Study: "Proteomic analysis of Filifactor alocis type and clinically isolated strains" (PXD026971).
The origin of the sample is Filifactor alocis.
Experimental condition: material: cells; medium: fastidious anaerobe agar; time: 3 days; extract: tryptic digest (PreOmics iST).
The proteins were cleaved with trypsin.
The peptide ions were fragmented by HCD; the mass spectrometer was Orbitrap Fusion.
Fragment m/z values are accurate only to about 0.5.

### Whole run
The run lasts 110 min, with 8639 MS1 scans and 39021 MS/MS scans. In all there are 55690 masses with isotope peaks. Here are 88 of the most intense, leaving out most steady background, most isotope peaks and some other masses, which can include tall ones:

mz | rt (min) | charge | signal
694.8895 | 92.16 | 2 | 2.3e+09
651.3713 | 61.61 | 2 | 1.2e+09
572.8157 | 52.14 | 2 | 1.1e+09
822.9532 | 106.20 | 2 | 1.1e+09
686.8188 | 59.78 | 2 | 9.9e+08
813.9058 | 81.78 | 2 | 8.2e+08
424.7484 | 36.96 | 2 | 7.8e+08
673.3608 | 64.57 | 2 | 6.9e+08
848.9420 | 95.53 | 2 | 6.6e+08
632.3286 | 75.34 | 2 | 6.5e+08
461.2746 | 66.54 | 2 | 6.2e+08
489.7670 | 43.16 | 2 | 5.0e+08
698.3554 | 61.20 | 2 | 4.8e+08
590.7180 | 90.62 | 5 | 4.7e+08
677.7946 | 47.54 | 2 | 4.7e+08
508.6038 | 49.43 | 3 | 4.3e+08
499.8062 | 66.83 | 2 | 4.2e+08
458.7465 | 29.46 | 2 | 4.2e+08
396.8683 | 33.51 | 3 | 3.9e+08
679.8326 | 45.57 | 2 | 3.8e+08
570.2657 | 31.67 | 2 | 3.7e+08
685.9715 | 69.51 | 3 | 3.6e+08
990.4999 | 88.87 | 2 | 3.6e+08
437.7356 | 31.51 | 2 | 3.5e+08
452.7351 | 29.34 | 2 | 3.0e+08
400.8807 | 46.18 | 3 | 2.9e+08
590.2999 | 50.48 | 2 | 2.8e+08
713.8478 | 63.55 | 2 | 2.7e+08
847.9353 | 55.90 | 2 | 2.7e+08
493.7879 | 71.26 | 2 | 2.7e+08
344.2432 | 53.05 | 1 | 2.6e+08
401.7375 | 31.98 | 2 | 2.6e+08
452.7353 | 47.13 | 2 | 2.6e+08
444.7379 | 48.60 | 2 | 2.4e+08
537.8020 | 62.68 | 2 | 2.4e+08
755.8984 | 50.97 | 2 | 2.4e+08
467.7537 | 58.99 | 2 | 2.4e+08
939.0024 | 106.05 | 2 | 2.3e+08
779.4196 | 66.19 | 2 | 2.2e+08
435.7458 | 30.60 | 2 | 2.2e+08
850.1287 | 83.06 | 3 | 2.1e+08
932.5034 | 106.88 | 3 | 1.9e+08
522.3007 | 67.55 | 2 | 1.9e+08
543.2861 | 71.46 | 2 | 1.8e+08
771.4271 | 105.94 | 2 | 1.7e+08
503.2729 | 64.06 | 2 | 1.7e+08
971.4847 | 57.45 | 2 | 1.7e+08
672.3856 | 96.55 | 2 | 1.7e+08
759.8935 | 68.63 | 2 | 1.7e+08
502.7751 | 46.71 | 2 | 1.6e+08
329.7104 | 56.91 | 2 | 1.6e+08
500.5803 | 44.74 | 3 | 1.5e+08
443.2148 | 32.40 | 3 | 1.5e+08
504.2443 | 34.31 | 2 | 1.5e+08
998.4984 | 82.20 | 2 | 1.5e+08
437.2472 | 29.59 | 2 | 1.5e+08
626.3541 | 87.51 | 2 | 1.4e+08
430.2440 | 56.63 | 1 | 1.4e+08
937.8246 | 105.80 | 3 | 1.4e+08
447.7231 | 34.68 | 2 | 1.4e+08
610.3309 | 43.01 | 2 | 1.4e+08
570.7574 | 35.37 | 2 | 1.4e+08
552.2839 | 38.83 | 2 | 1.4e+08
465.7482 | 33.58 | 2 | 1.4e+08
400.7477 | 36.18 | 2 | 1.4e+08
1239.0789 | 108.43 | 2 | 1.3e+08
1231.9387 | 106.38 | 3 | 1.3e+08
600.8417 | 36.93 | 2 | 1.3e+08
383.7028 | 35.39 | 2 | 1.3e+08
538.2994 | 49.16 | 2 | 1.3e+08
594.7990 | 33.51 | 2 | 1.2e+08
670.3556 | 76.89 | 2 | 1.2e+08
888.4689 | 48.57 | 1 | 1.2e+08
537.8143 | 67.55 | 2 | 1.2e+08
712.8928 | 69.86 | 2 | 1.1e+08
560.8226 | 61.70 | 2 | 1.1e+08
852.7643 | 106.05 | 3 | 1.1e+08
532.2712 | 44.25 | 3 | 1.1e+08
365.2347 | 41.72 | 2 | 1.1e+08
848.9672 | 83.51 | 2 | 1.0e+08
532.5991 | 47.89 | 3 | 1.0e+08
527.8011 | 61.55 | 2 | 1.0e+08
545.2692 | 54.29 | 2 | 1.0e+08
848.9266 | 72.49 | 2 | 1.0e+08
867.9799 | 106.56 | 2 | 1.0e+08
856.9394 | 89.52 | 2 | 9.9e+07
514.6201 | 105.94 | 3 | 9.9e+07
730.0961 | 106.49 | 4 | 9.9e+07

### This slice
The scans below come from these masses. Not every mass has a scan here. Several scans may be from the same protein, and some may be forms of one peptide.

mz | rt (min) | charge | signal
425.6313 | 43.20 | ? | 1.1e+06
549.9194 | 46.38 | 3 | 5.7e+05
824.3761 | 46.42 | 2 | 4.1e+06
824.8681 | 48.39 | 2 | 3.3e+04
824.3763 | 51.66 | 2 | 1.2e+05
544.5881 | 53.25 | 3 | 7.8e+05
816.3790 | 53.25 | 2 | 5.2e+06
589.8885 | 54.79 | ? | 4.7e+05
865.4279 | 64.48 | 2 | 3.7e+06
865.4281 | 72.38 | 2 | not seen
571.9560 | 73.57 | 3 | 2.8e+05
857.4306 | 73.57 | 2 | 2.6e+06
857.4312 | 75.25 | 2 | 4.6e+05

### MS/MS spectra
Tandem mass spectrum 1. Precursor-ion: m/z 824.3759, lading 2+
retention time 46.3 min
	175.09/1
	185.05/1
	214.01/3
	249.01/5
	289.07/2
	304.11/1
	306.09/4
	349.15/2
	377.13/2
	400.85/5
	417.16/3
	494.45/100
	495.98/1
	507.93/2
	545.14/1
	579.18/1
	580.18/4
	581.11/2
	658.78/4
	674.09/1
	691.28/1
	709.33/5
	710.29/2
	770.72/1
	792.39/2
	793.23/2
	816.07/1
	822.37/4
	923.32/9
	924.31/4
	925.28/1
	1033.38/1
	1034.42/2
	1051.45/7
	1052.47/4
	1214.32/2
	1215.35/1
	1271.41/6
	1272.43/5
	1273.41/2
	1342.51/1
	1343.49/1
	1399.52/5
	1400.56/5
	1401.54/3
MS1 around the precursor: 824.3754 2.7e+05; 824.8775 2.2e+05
Ions assigned: 175.09 [y1]; 417.16 [y3]; 580.18 [y4]; 709.33 [y5]; 822.37 [y6]; 923.32 [y7]; 1271.41 [y10]; 1399.52 [y12]; 249.01 [b2]; 306.09 [b3]; 377.13 [b4]; 710.29 [y5 iso1]; 924.31 [y7 iso1]; 1272.43 [y10 iso1]; 1400.56 [y12 iso1]
Peptide call: TM[Oxidation]GAGYQTLEYQNR [99%]
Protein: Copper amine oxidase domain protein (HMPREF0389_01545, D6GTV6)

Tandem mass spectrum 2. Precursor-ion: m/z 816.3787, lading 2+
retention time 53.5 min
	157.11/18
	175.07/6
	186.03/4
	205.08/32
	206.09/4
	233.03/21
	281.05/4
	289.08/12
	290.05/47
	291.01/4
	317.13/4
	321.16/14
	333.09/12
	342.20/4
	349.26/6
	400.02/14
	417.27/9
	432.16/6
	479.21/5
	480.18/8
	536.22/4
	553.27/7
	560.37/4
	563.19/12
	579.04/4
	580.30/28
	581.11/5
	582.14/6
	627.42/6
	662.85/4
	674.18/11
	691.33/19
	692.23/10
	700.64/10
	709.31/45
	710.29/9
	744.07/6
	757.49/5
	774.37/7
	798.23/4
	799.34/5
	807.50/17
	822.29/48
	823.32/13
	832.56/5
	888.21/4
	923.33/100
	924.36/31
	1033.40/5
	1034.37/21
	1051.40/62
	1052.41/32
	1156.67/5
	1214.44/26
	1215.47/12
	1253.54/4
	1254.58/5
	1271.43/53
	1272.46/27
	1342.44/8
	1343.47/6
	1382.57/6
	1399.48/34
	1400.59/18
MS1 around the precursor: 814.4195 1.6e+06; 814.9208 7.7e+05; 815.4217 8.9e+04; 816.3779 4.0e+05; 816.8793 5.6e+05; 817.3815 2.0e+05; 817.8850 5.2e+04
Compared with scan 1, the neutral mass is about 15.99 Da lighter. Recurring here: that scan's y1, y3, y4, y6, y7, y10 and y12. Moved by the same mass: scan 1's b2 to 233.03, b3 to 290.05.
Ions assigned: 175.07 [y1]; 289.08 [y2]; 417.27 [y3]; 580.30 [y4]; 822.29 [y6]; 923.33 [y7]; 1051.40 [y8]; 1214.44 [y9]; 1271.43 [y10]; 1342.44 [y11]; 1399.48 [y12]; 700.64 [y12^2]; 233.03 [b2]; 290.05 [b3]; 1215.47 [b11]; 1343.47 [b12]; 157.11 [y1-H2O]; 1033.40 [y8-H2O]; 1253.54 [y10-H2O]; 1254.58 [y10-NH3]; 662.85 [y11-H2O^2]; 1382.57 [y12-NH3]; 205.08 [a2]; 333.09 [a4]; 553.27 [a6]; 400.02 [b5-H2O or y3-NH3]; 563.19 [b6-H2O or y4-NH3]; 709.31 [y5 or b7]; 1034.37 [b10-H2O or y8-NH3]; 807.50 [p-H2O^2]; 823.32 [y6 iso1]; 924.36 [y7 iso1]; 1272.46 [y10 iso1]; 1400.59 [y12 iso1]
Peptide call: TMGAGYQTLEYQNR [99%]
Protein: Copper amine oxidase domain protein (HMPREF0389_01545, D6GTV6)

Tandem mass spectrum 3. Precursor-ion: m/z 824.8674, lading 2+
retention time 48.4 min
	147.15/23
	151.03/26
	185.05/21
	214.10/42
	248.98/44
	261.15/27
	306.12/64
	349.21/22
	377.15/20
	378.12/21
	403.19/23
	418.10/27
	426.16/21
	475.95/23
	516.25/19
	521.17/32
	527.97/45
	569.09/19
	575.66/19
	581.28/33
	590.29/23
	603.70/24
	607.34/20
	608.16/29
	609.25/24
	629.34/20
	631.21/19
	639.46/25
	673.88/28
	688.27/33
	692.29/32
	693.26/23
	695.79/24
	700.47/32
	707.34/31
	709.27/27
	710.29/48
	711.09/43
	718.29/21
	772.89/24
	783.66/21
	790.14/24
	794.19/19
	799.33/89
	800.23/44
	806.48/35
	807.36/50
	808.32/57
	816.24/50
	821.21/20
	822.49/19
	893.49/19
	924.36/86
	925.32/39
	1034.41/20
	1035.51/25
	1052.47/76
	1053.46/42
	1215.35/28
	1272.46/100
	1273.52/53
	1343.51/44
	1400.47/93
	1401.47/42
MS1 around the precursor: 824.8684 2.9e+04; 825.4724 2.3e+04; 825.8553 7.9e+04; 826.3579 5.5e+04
Relative to scan 1, the neutral mass is about 0.98 Da heavier. Recurring here: scan 1's b2, b3 and b4.
Ions assigned: 418.10 [y3]; 581.28 [y4]; 710.29 [y5]; 924.36 [y7]; 1052.47 [y8]; 1215.35 [y9]; 608.16 [y9^2]; 1272.46 [y10]; 1343.51 [y11]; 1400.47 [y12]; 248.98 [b2]; 306.12 [b3]; 377.15 [b4]; 1034.41 [y8-H2O]; 569.09 [a6]; 816.24 [p-H2O^2]; 925.32 [y7 iso1]; 1053.46 [y8 iso1]; 1273.52 [y10 iso1]; 1401.47 [y12 iso1]
Peptide call: TM[Oxidation]GAGYQTLEYQN[Deamidated]R [70%]; or TM[Oxidation]GAGYQTLEYQ[Deamidated]NR [25%]
The fragments leave the site open.
Protein: Copper amine oxidase domain protein (HMPREF0389_01545, D6GTV6)

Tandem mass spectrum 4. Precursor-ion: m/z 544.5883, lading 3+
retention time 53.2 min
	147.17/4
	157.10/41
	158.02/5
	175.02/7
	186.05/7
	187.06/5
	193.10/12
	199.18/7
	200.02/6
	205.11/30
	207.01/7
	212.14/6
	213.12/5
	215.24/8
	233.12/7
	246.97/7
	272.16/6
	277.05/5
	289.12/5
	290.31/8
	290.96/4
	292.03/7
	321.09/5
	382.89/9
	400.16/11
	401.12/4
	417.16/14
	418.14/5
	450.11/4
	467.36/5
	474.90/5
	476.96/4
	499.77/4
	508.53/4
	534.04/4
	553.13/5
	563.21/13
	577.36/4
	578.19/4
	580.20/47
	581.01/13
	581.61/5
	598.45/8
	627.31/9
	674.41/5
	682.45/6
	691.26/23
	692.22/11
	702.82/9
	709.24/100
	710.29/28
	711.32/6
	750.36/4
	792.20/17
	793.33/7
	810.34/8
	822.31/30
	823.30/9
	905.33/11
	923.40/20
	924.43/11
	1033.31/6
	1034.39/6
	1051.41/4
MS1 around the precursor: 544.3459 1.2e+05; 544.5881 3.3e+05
Same neutral mass as scan 2, in a different charge state and at about the same time. The peaks in common include that scan's b2, y1, y2, y3, y4, y6 and y8.
Ions assigned: 175.02 [y1]; 289.12 [y2]; 417.16 [y3]; 580.20 [y4]; 822.31 [y6]; 1051.41 [y8]; 233.12 [b2]; 810.34 [b8]; 157.10 [y1-H2O]; 627.31 [y10-H2O^2]; 792.20 [b8-H2O]; 905.33 [b9-H2O]; 205.11 [a2]; 400.16 [y3-NH3 or b5-H2O]; 563.21 [b6-H2O or y4-NH3]; 709.24 [y5 or b7]; 923.40 [y7 or b9]; 581.01 [y4 iso1]; 793.33 [b8-H2O iso1]; 823.30 [y6 iso1]
Peptide call: TMGAGYQTLEYQNR [99%]
Protein: Copper amine oxidase domain protein (HMPREF0389_01545, D6GTV6)

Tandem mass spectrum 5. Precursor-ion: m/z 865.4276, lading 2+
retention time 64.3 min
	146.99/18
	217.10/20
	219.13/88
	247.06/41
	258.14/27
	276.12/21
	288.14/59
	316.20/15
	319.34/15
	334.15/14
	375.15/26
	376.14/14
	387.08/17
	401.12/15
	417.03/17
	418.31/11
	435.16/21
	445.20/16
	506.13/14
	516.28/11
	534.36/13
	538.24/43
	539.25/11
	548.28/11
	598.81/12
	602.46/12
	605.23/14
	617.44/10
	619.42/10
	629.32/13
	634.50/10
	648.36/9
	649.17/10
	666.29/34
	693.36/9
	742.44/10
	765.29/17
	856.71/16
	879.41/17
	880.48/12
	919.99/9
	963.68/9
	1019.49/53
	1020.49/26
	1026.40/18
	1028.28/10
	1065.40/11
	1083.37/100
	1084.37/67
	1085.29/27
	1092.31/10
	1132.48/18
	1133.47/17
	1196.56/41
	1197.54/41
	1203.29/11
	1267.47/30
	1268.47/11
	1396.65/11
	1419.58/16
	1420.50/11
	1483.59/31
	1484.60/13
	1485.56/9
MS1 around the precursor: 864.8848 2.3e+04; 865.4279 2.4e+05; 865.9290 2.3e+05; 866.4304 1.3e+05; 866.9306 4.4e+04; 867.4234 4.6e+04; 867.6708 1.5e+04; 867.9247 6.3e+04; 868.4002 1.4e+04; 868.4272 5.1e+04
Ions assigned: 146.99 [y1]; 276.12 [y2]; 375.15 [y3]; 538.24 [y4]; 666.29 [y5]; 765.29 [y6]; 879.41 [y7]; 1026.40 [y8]; 1083.37 [y9]; 1196.56 [y10]; 598.81 [y10^2]; 1267.47 [y11]; 634.50 [y11^2]; 1396.65 [y12]; 1483.59 [y13]; 742.44 [y13^2]; 247.06 [b2]; 334.15 [b3]; 258.14 [y2-H2O]; 649.17 [y5-NH3]; 1065.40 [y9-H2O]; 445.20 [b4-H2O]; 629.32 [b6-H2O]; 219.13 [a2]; 435.16 [a4]; 506.13 [a5]; 539.25 [y4 iso1]; 880.48 [y7 iso1]; 1084.37 [y9 iso1]; 1268.47 [y11 iso1]; 1484.60 [y13 iso1]
Peptide call: FVSEALGM[Oxidation]NVQYVEK [99%]
Protein: Copper amine oxidase domain protein (HMPREF0389_01545, D6GTV6)

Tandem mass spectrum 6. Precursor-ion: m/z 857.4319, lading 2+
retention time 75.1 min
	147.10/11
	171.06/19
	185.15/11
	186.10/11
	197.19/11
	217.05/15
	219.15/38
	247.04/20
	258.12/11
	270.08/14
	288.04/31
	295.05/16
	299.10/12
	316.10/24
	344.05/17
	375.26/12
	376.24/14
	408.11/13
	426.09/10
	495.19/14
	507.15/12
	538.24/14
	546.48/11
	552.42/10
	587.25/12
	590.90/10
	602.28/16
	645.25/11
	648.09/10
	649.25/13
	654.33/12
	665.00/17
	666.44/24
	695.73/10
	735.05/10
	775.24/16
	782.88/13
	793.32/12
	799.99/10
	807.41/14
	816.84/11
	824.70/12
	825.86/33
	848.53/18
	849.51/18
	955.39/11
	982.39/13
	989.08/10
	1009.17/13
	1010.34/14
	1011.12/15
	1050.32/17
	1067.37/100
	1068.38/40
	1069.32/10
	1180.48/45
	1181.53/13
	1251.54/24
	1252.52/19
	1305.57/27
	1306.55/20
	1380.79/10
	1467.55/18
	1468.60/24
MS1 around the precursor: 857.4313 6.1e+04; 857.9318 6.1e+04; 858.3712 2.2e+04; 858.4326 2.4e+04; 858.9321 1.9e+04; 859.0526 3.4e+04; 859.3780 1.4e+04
Relative to scan 5, this peptide measures about 15.99 Da lighter. The peaks in common include that scan's b2, y1, y3 and y4. Shifted by that mass, divided by the ion's charge: scan 5's y8 to 1010.34, y9 to 1067.37, y10 to 1180.48, y10^2 to 590.90, y11 to 1251.54.
Ions assigned: 147.10 [y1]; 375.26 [y3]; 538.24 [y4]; 1010.34 [y8]; 1067.37 [y9]; 1180.48 [y10]; 590.90 [y10^2]; 1251.54 [y11]; 1467.55 [y13]; 247.04 [b2]; 649.25 [y5-NH3]; 316.10 [b3-H2O]; 219.15 [a2]; 848.53 [p-H2O^2]; 1068.38 [y9 iso1]; 1181.53 [y10 iso1]; 1252.52 [y11 iso1]
Peptide call: FVSEALGMNVQYVEK [99%]
Protein: Copper amine oxidase domain protein (HMPREF0389_01545, D6GTV6)

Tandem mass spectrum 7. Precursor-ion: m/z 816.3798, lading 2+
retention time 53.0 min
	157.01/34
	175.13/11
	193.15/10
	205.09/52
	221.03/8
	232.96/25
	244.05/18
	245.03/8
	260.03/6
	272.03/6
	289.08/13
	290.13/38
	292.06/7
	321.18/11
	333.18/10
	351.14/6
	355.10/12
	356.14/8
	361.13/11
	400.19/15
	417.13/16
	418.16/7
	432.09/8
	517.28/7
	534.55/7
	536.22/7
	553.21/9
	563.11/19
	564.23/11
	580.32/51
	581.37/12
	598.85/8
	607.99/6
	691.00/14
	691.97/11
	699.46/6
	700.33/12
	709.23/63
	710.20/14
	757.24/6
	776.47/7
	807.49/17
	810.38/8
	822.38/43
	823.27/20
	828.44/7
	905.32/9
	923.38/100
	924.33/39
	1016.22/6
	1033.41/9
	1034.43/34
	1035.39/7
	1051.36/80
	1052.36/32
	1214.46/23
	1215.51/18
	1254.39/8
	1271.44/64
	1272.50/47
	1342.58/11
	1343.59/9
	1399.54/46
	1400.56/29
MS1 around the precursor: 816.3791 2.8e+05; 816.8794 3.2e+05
The same neutral mass as scan 4, at another charge and at about the same time. Recurring here: that scan's b2, b8, y1, y2, y3, y4, y6 and y8.
Ions assigned: 175.13 [y1]; 289.08 [y2]; 417.13 [y3]; 580.32 [y4]; 822.38 [y6]; 923.38 [y7]; 1051.36 [y8]; 1214.46 [y9]; 607.99 [y9^2]; 1271.44 [y10]; 1342.58 [y11]; 1399.54 [y12]; 700.33 [y12^2]; 232.96 [b2]; 290.13 [b3]; 361.13 [b4]; 810.38 [b8]; 157.01 [y1-H2O]; 1033.41 [y8-H2O]; 517.28 [y8-H2O^2]; 598.85 [y9-H2O^2]; 1254.39 [y10-NH3]; 563.11 [b6-H2O]; 205.09 [a2]; 553.21 [a6]; 400.19 [y3-NH3 or b5-H2O]; 709.23 [y5 or b7]; 905.32 [b9-H2O or y7-H2O]; 1034.43 [y8-NH3 or b10-H2O]; 807.49 [p-H2O^2]; 581.37 [y4 iso1]; 823.27 [y6 iso1]; 924.33 [y7 iso1]; 1272.50 [y10 iso1]; 1400.56 [y12 iso1]
Peptide call: TMGAGYQTLEYQNR [99%]
Protein: Copper amine oxidase domain protein (HMPREF0389_01545, D6GTV6)

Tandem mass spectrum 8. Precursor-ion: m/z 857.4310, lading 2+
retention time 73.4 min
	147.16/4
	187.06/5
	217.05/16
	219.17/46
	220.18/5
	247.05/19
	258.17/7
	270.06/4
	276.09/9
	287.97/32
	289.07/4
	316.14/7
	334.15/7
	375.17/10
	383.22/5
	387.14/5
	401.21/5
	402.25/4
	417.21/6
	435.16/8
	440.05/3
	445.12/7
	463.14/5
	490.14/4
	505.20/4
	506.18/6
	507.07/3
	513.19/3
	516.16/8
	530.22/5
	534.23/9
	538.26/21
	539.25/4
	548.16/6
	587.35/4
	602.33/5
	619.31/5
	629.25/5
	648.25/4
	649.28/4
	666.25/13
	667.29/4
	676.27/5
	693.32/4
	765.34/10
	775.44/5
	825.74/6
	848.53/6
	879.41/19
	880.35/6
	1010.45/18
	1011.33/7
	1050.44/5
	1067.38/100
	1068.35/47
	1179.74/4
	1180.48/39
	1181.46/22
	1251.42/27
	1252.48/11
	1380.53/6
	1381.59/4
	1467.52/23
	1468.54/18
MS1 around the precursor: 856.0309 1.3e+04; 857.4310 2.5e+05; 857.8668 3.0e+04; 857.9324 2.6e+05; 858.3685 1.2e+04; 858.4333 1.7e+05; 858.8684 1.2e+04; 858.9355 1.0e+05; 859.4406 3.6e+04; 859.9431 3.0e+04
Same precursor as scan 6, but 2 min earlier. Recurring here: that scan's y1, y3, y4, y8, y9, y10, y11 and y13.
Ions assigned: 147.16 [y1]; 276.09 [y2]; 375.17 [y3]; 538.26 [y4]; 666.25 [y5]; 765.34 [y6]; 879.41 [y7]; 1010.45 [y8]; 1067.38 [y9]; 1180.48 [y10]; 1251.42 [y11]; 1380.53 [y12]; 1467.52 [y13]; 247.05 [b2]; 334.15 [b3]; 463.14 [b4]; 534.23 [b5]; 258.17 [y2-H2O]; 648.25 [y5-H2O]; 1050.44 [y9-NH3]; 316.14 [b3-H2O]; 445.12 [b4-H2O]; 516.16 [b5-H2O]; 629.25 [b6-H2O]; 219.17 [a2]; 435.16 [a4]; 506.18 [a5]; 619.31 [a6]; 676.27 [a7]; 848.53 [p-H2O^2]; 539.25 [y4 iso1]; 667.29 [y5 iso1]; 880.35 [y7 iso1]; 1011.33 [y8 iso1]; 1068.35 [y9 iso1]; 1181.46 [y10 iso1]; 1252.48 [y11 iso1]; 1381.59 [y12 iso1]; 1468.54 [y13 iso1]
Peptide call: FVSEALGMNVQYVEK [99%]
Protein: Copper amine oxidase domain protein (HMPREF0389_01545, D6GTV6)

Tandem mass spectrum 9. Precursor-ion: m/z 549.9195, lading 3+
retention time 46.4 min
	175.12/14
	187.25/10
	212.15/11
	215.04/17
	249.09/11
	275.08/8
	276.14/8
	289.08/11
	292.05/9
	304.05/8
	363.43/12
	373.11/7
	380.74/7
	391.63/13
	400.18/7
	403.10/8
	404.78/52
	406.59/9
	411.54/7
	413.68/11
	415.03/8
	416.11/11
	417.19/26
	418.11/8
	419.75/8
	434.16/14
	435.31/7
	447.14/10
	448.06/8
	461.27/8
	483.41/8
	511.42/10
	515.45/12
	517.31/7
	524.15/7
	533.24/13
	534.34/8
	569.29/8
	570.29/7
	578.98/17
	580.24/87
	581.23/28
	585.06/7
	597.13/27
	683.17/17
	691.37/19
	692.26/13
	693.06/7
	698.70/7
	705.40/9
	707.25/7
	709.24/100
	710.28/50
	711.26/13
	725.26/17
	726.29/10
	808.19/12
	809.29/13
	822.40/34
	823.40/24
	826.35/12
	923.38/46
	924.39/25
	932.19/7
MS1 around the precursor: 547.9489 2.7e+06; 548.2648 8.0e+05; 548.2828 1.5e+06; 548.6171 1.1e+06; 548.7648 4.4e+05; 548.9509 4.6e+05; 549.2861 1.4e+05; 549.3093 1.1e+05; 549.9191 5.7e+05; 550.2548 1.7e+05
The same neutral mass as scan 1, in a different charge state and at about the same time. Shared peaks include that scan's b2, y1, y3, y4, y5, y6 and y7.
Ions assigned: 175.12 [y1]; 289.08 [y2]; 417.19 [y3]; 580.24 [y4]; 709.24 [y5]; 822.40 [y6]; 923.38 [y7]; 249.09 [b2]; 434.16 [b5]; 597.13 [b6]; 725.26 [b7]; 363.43 [b7^2]; 826.35 [b8]; 413.68 [b8^2]; 400.18 [y3-NH3]; 517.31 [y8-H2O^2]; 416.11 [b5-H2O]; 707.25 [b7-H2O]; 809.29 [b8-NH3]; 404.78 [b8-H2O^2]; 461.27 [b9-H2O^2]; 691.37 [y12-H2O^2 or y5-H2O]; 418.11 [y3 iso1]; 581.23 [y4 iso1]; 710.28 [y5 iso1]; 726.29 [b7 iso1]; 924.39 [y7 iso1]
Peptide call: TM[Oxidation]GAGYQTLEYQNR [99%]
Protein: Copper amine oxidase domain protein (HMPREF0389_01545, D6GTV6)

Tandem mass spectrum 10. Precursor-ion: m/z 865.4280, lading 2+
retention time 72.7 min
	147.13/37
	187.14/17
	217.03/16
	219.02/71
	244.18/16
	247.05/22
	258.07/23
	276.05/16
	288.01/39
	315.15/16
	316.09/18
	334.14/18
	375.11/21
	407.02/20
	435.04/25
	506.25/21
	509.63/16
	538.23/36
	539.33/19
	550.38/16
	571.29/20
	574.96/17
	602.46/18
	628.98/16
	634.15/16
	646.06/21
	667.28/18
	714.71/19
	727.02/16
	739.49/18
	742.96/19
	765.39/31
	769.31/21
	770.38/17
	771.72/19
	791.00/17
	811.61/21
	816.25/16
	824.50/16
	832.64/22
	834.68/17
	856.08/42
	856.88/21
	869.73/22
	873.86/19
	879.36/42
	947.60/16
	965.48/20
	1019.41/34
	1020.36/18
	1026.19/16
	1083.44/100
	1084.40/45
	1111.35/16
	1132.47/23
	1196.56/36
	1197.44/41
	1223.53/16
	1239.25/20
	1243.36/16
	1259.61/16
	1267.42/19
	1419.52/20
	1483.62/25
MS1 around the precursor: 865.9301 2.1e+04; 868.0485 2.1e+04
The same precursor as scan 5, but 8 min later. Shared peaks include that scan's y3, y4, y6, y7, y9, y10, y11 and y13.
Ions assigned: 147.13 [y1]; 276.05 [y2]; 375.11 [y3]; 538.23 [y4]; 765.39 [y6]; 879.36 [y7]; 1083.44 [y9]; 1196.56 [y10]; 1267.42 [y11]; 1483.62 [y13]; 247.05 [b2]; 334.14 [b3]; 965.48 [b9]; 258.07 [y2-H2O]; 316.09 [b3-H2O]; 219.02 [a2]; 506.25 [a5]; 856.08 [p-H2O^2]; 1084.40 [y9 iso1]
Peptide call: FVSEALGM[Oxidation]NVQYVEK [99%]
Protein: Copper amine oxidase domain protein (HMPREF0389_01545, D6GTV6)

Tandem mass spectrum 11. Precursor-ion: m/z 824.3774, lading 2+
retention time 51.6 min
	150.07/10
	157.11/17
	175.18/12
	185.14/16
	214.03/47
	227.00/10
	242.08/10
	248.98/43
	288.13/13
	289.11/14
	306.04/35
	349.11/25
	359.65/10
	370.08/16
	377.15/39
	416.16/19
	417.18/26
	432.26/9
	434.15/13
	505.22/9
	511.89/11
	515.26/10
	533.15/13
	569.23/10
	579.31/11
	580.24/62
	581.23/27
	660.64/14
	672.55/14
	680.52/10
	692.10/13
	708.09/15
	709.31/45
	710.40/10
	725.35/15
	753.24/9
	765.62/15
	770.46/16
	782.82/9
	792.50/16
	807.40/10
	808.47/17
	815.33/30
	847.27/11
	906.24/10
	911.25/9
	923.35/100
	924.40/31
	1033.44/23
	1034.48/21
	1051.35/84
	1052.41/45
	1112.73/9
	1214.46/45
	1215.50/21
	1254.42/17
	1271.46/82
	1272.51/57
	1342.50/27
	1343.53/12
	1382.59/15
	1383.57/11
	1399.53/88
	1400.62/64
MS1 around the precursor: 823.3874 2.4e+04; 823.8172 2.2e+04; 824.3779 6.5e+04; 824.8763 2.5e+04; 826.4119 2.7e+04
The same precursor as scan 1, but 5 min later. Shared peaks include scan 1's b3, b4, y3, y4, y5, y7, y10 and y12.
Ions assigned: 289.11 [y2]; 417.18 [y3]; 580.24 [y4]; 709.31 [y5]; 923.35 [y7]; 1051.35 [y8]; 1214.46 [y9]; 1271.46 [y10]; 1342.50 [y11]; 1399.53 [y12]; 248.98 [b2]; 306.04 [b3]; 377.15 [b4]; 434.15 [b5]; 1033.44 [y8-H2O]; 708.09 [b7-NH3]; 349.11 [a4]; 569.23 [a6]; 815.33 [p-H2O^2]; 581.23 [y4 iso1]; 710.40 [y5 iso1]; 924.40 [y7 iso1]; 1052.41 [y8 iso1]; 1215.50 [y9 iso1]; 1272.51 [y10 iso1]; 1343.53 [y11 iso1]; 1400.62 [y12 iso1]
Peptide call: TM[Oxidation]GAGYQTLEYQNR [99%]
Protein: Copper amine oxidase domain protein (HMPREF0389_01545, D6GTV6)

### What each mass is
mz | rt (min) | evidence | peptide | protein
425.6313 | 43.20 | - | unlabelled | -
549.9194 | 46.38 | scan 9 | TM[Oxidation]GAGYQTLEYQNR | Copper amine oxidase domain protein (D6GTV6)
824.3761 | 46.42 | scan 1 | TM[Oxidation]GAGYQTLEYQNR | Copper amine oxidase domain protein (D6GTV6)
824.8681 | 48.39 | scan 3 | TM[Oxidation]GAGYQTLEYQN[Deamidated]R (site uncertain) | Copper amine oxidase domain protein (D6GTV6)
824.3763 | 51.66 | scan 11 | TM[Oxidation]GAGYQTLEYQNR | Copper amine oxidase domain protein (D6GTV6)
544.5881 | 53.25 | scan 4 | TMGAGYQTLEYQNR | Copper amine oxidase domain protein (D6GTV6)
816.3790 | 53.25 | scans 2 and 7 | TMGAGYQTLEYQNR | Copper amine oxidase domain protein (D6GTV6)
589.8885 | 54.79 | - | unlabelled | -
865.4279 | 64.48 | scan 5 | FVSEALGM[Oxidation]NVQYVEK | Copper amine oxidase domain protein (D6GTV6)
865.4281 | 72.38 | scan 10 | FVSEALGM[Oxidation]NVQYVEK | Copper amine oxidase domain protein (D6GTV6)
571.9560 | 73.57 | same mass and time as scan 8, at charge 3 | FVSEALGMNVQYVEK | Copper amine oxidase domain protein (D6GTV6)
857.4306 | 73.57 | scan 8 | FVSEALGMNVQYVEK | Copper amine oxidase domain protein (D6GTV6)
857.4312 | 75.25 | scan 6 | FVSEALGMNVQYVEK | Copper amine oxidase domain protein (D6GTV6)

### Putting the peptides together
- Scans 1, 2, 3, 4, 5, 6, 7, 8, 9, 10 and 11: 2 peptides of Copper amine oxidase domain protein (HMPREF0389_01545, D6GTV6). These scans cover residues 45-58 and 65-79 of its 272 residues.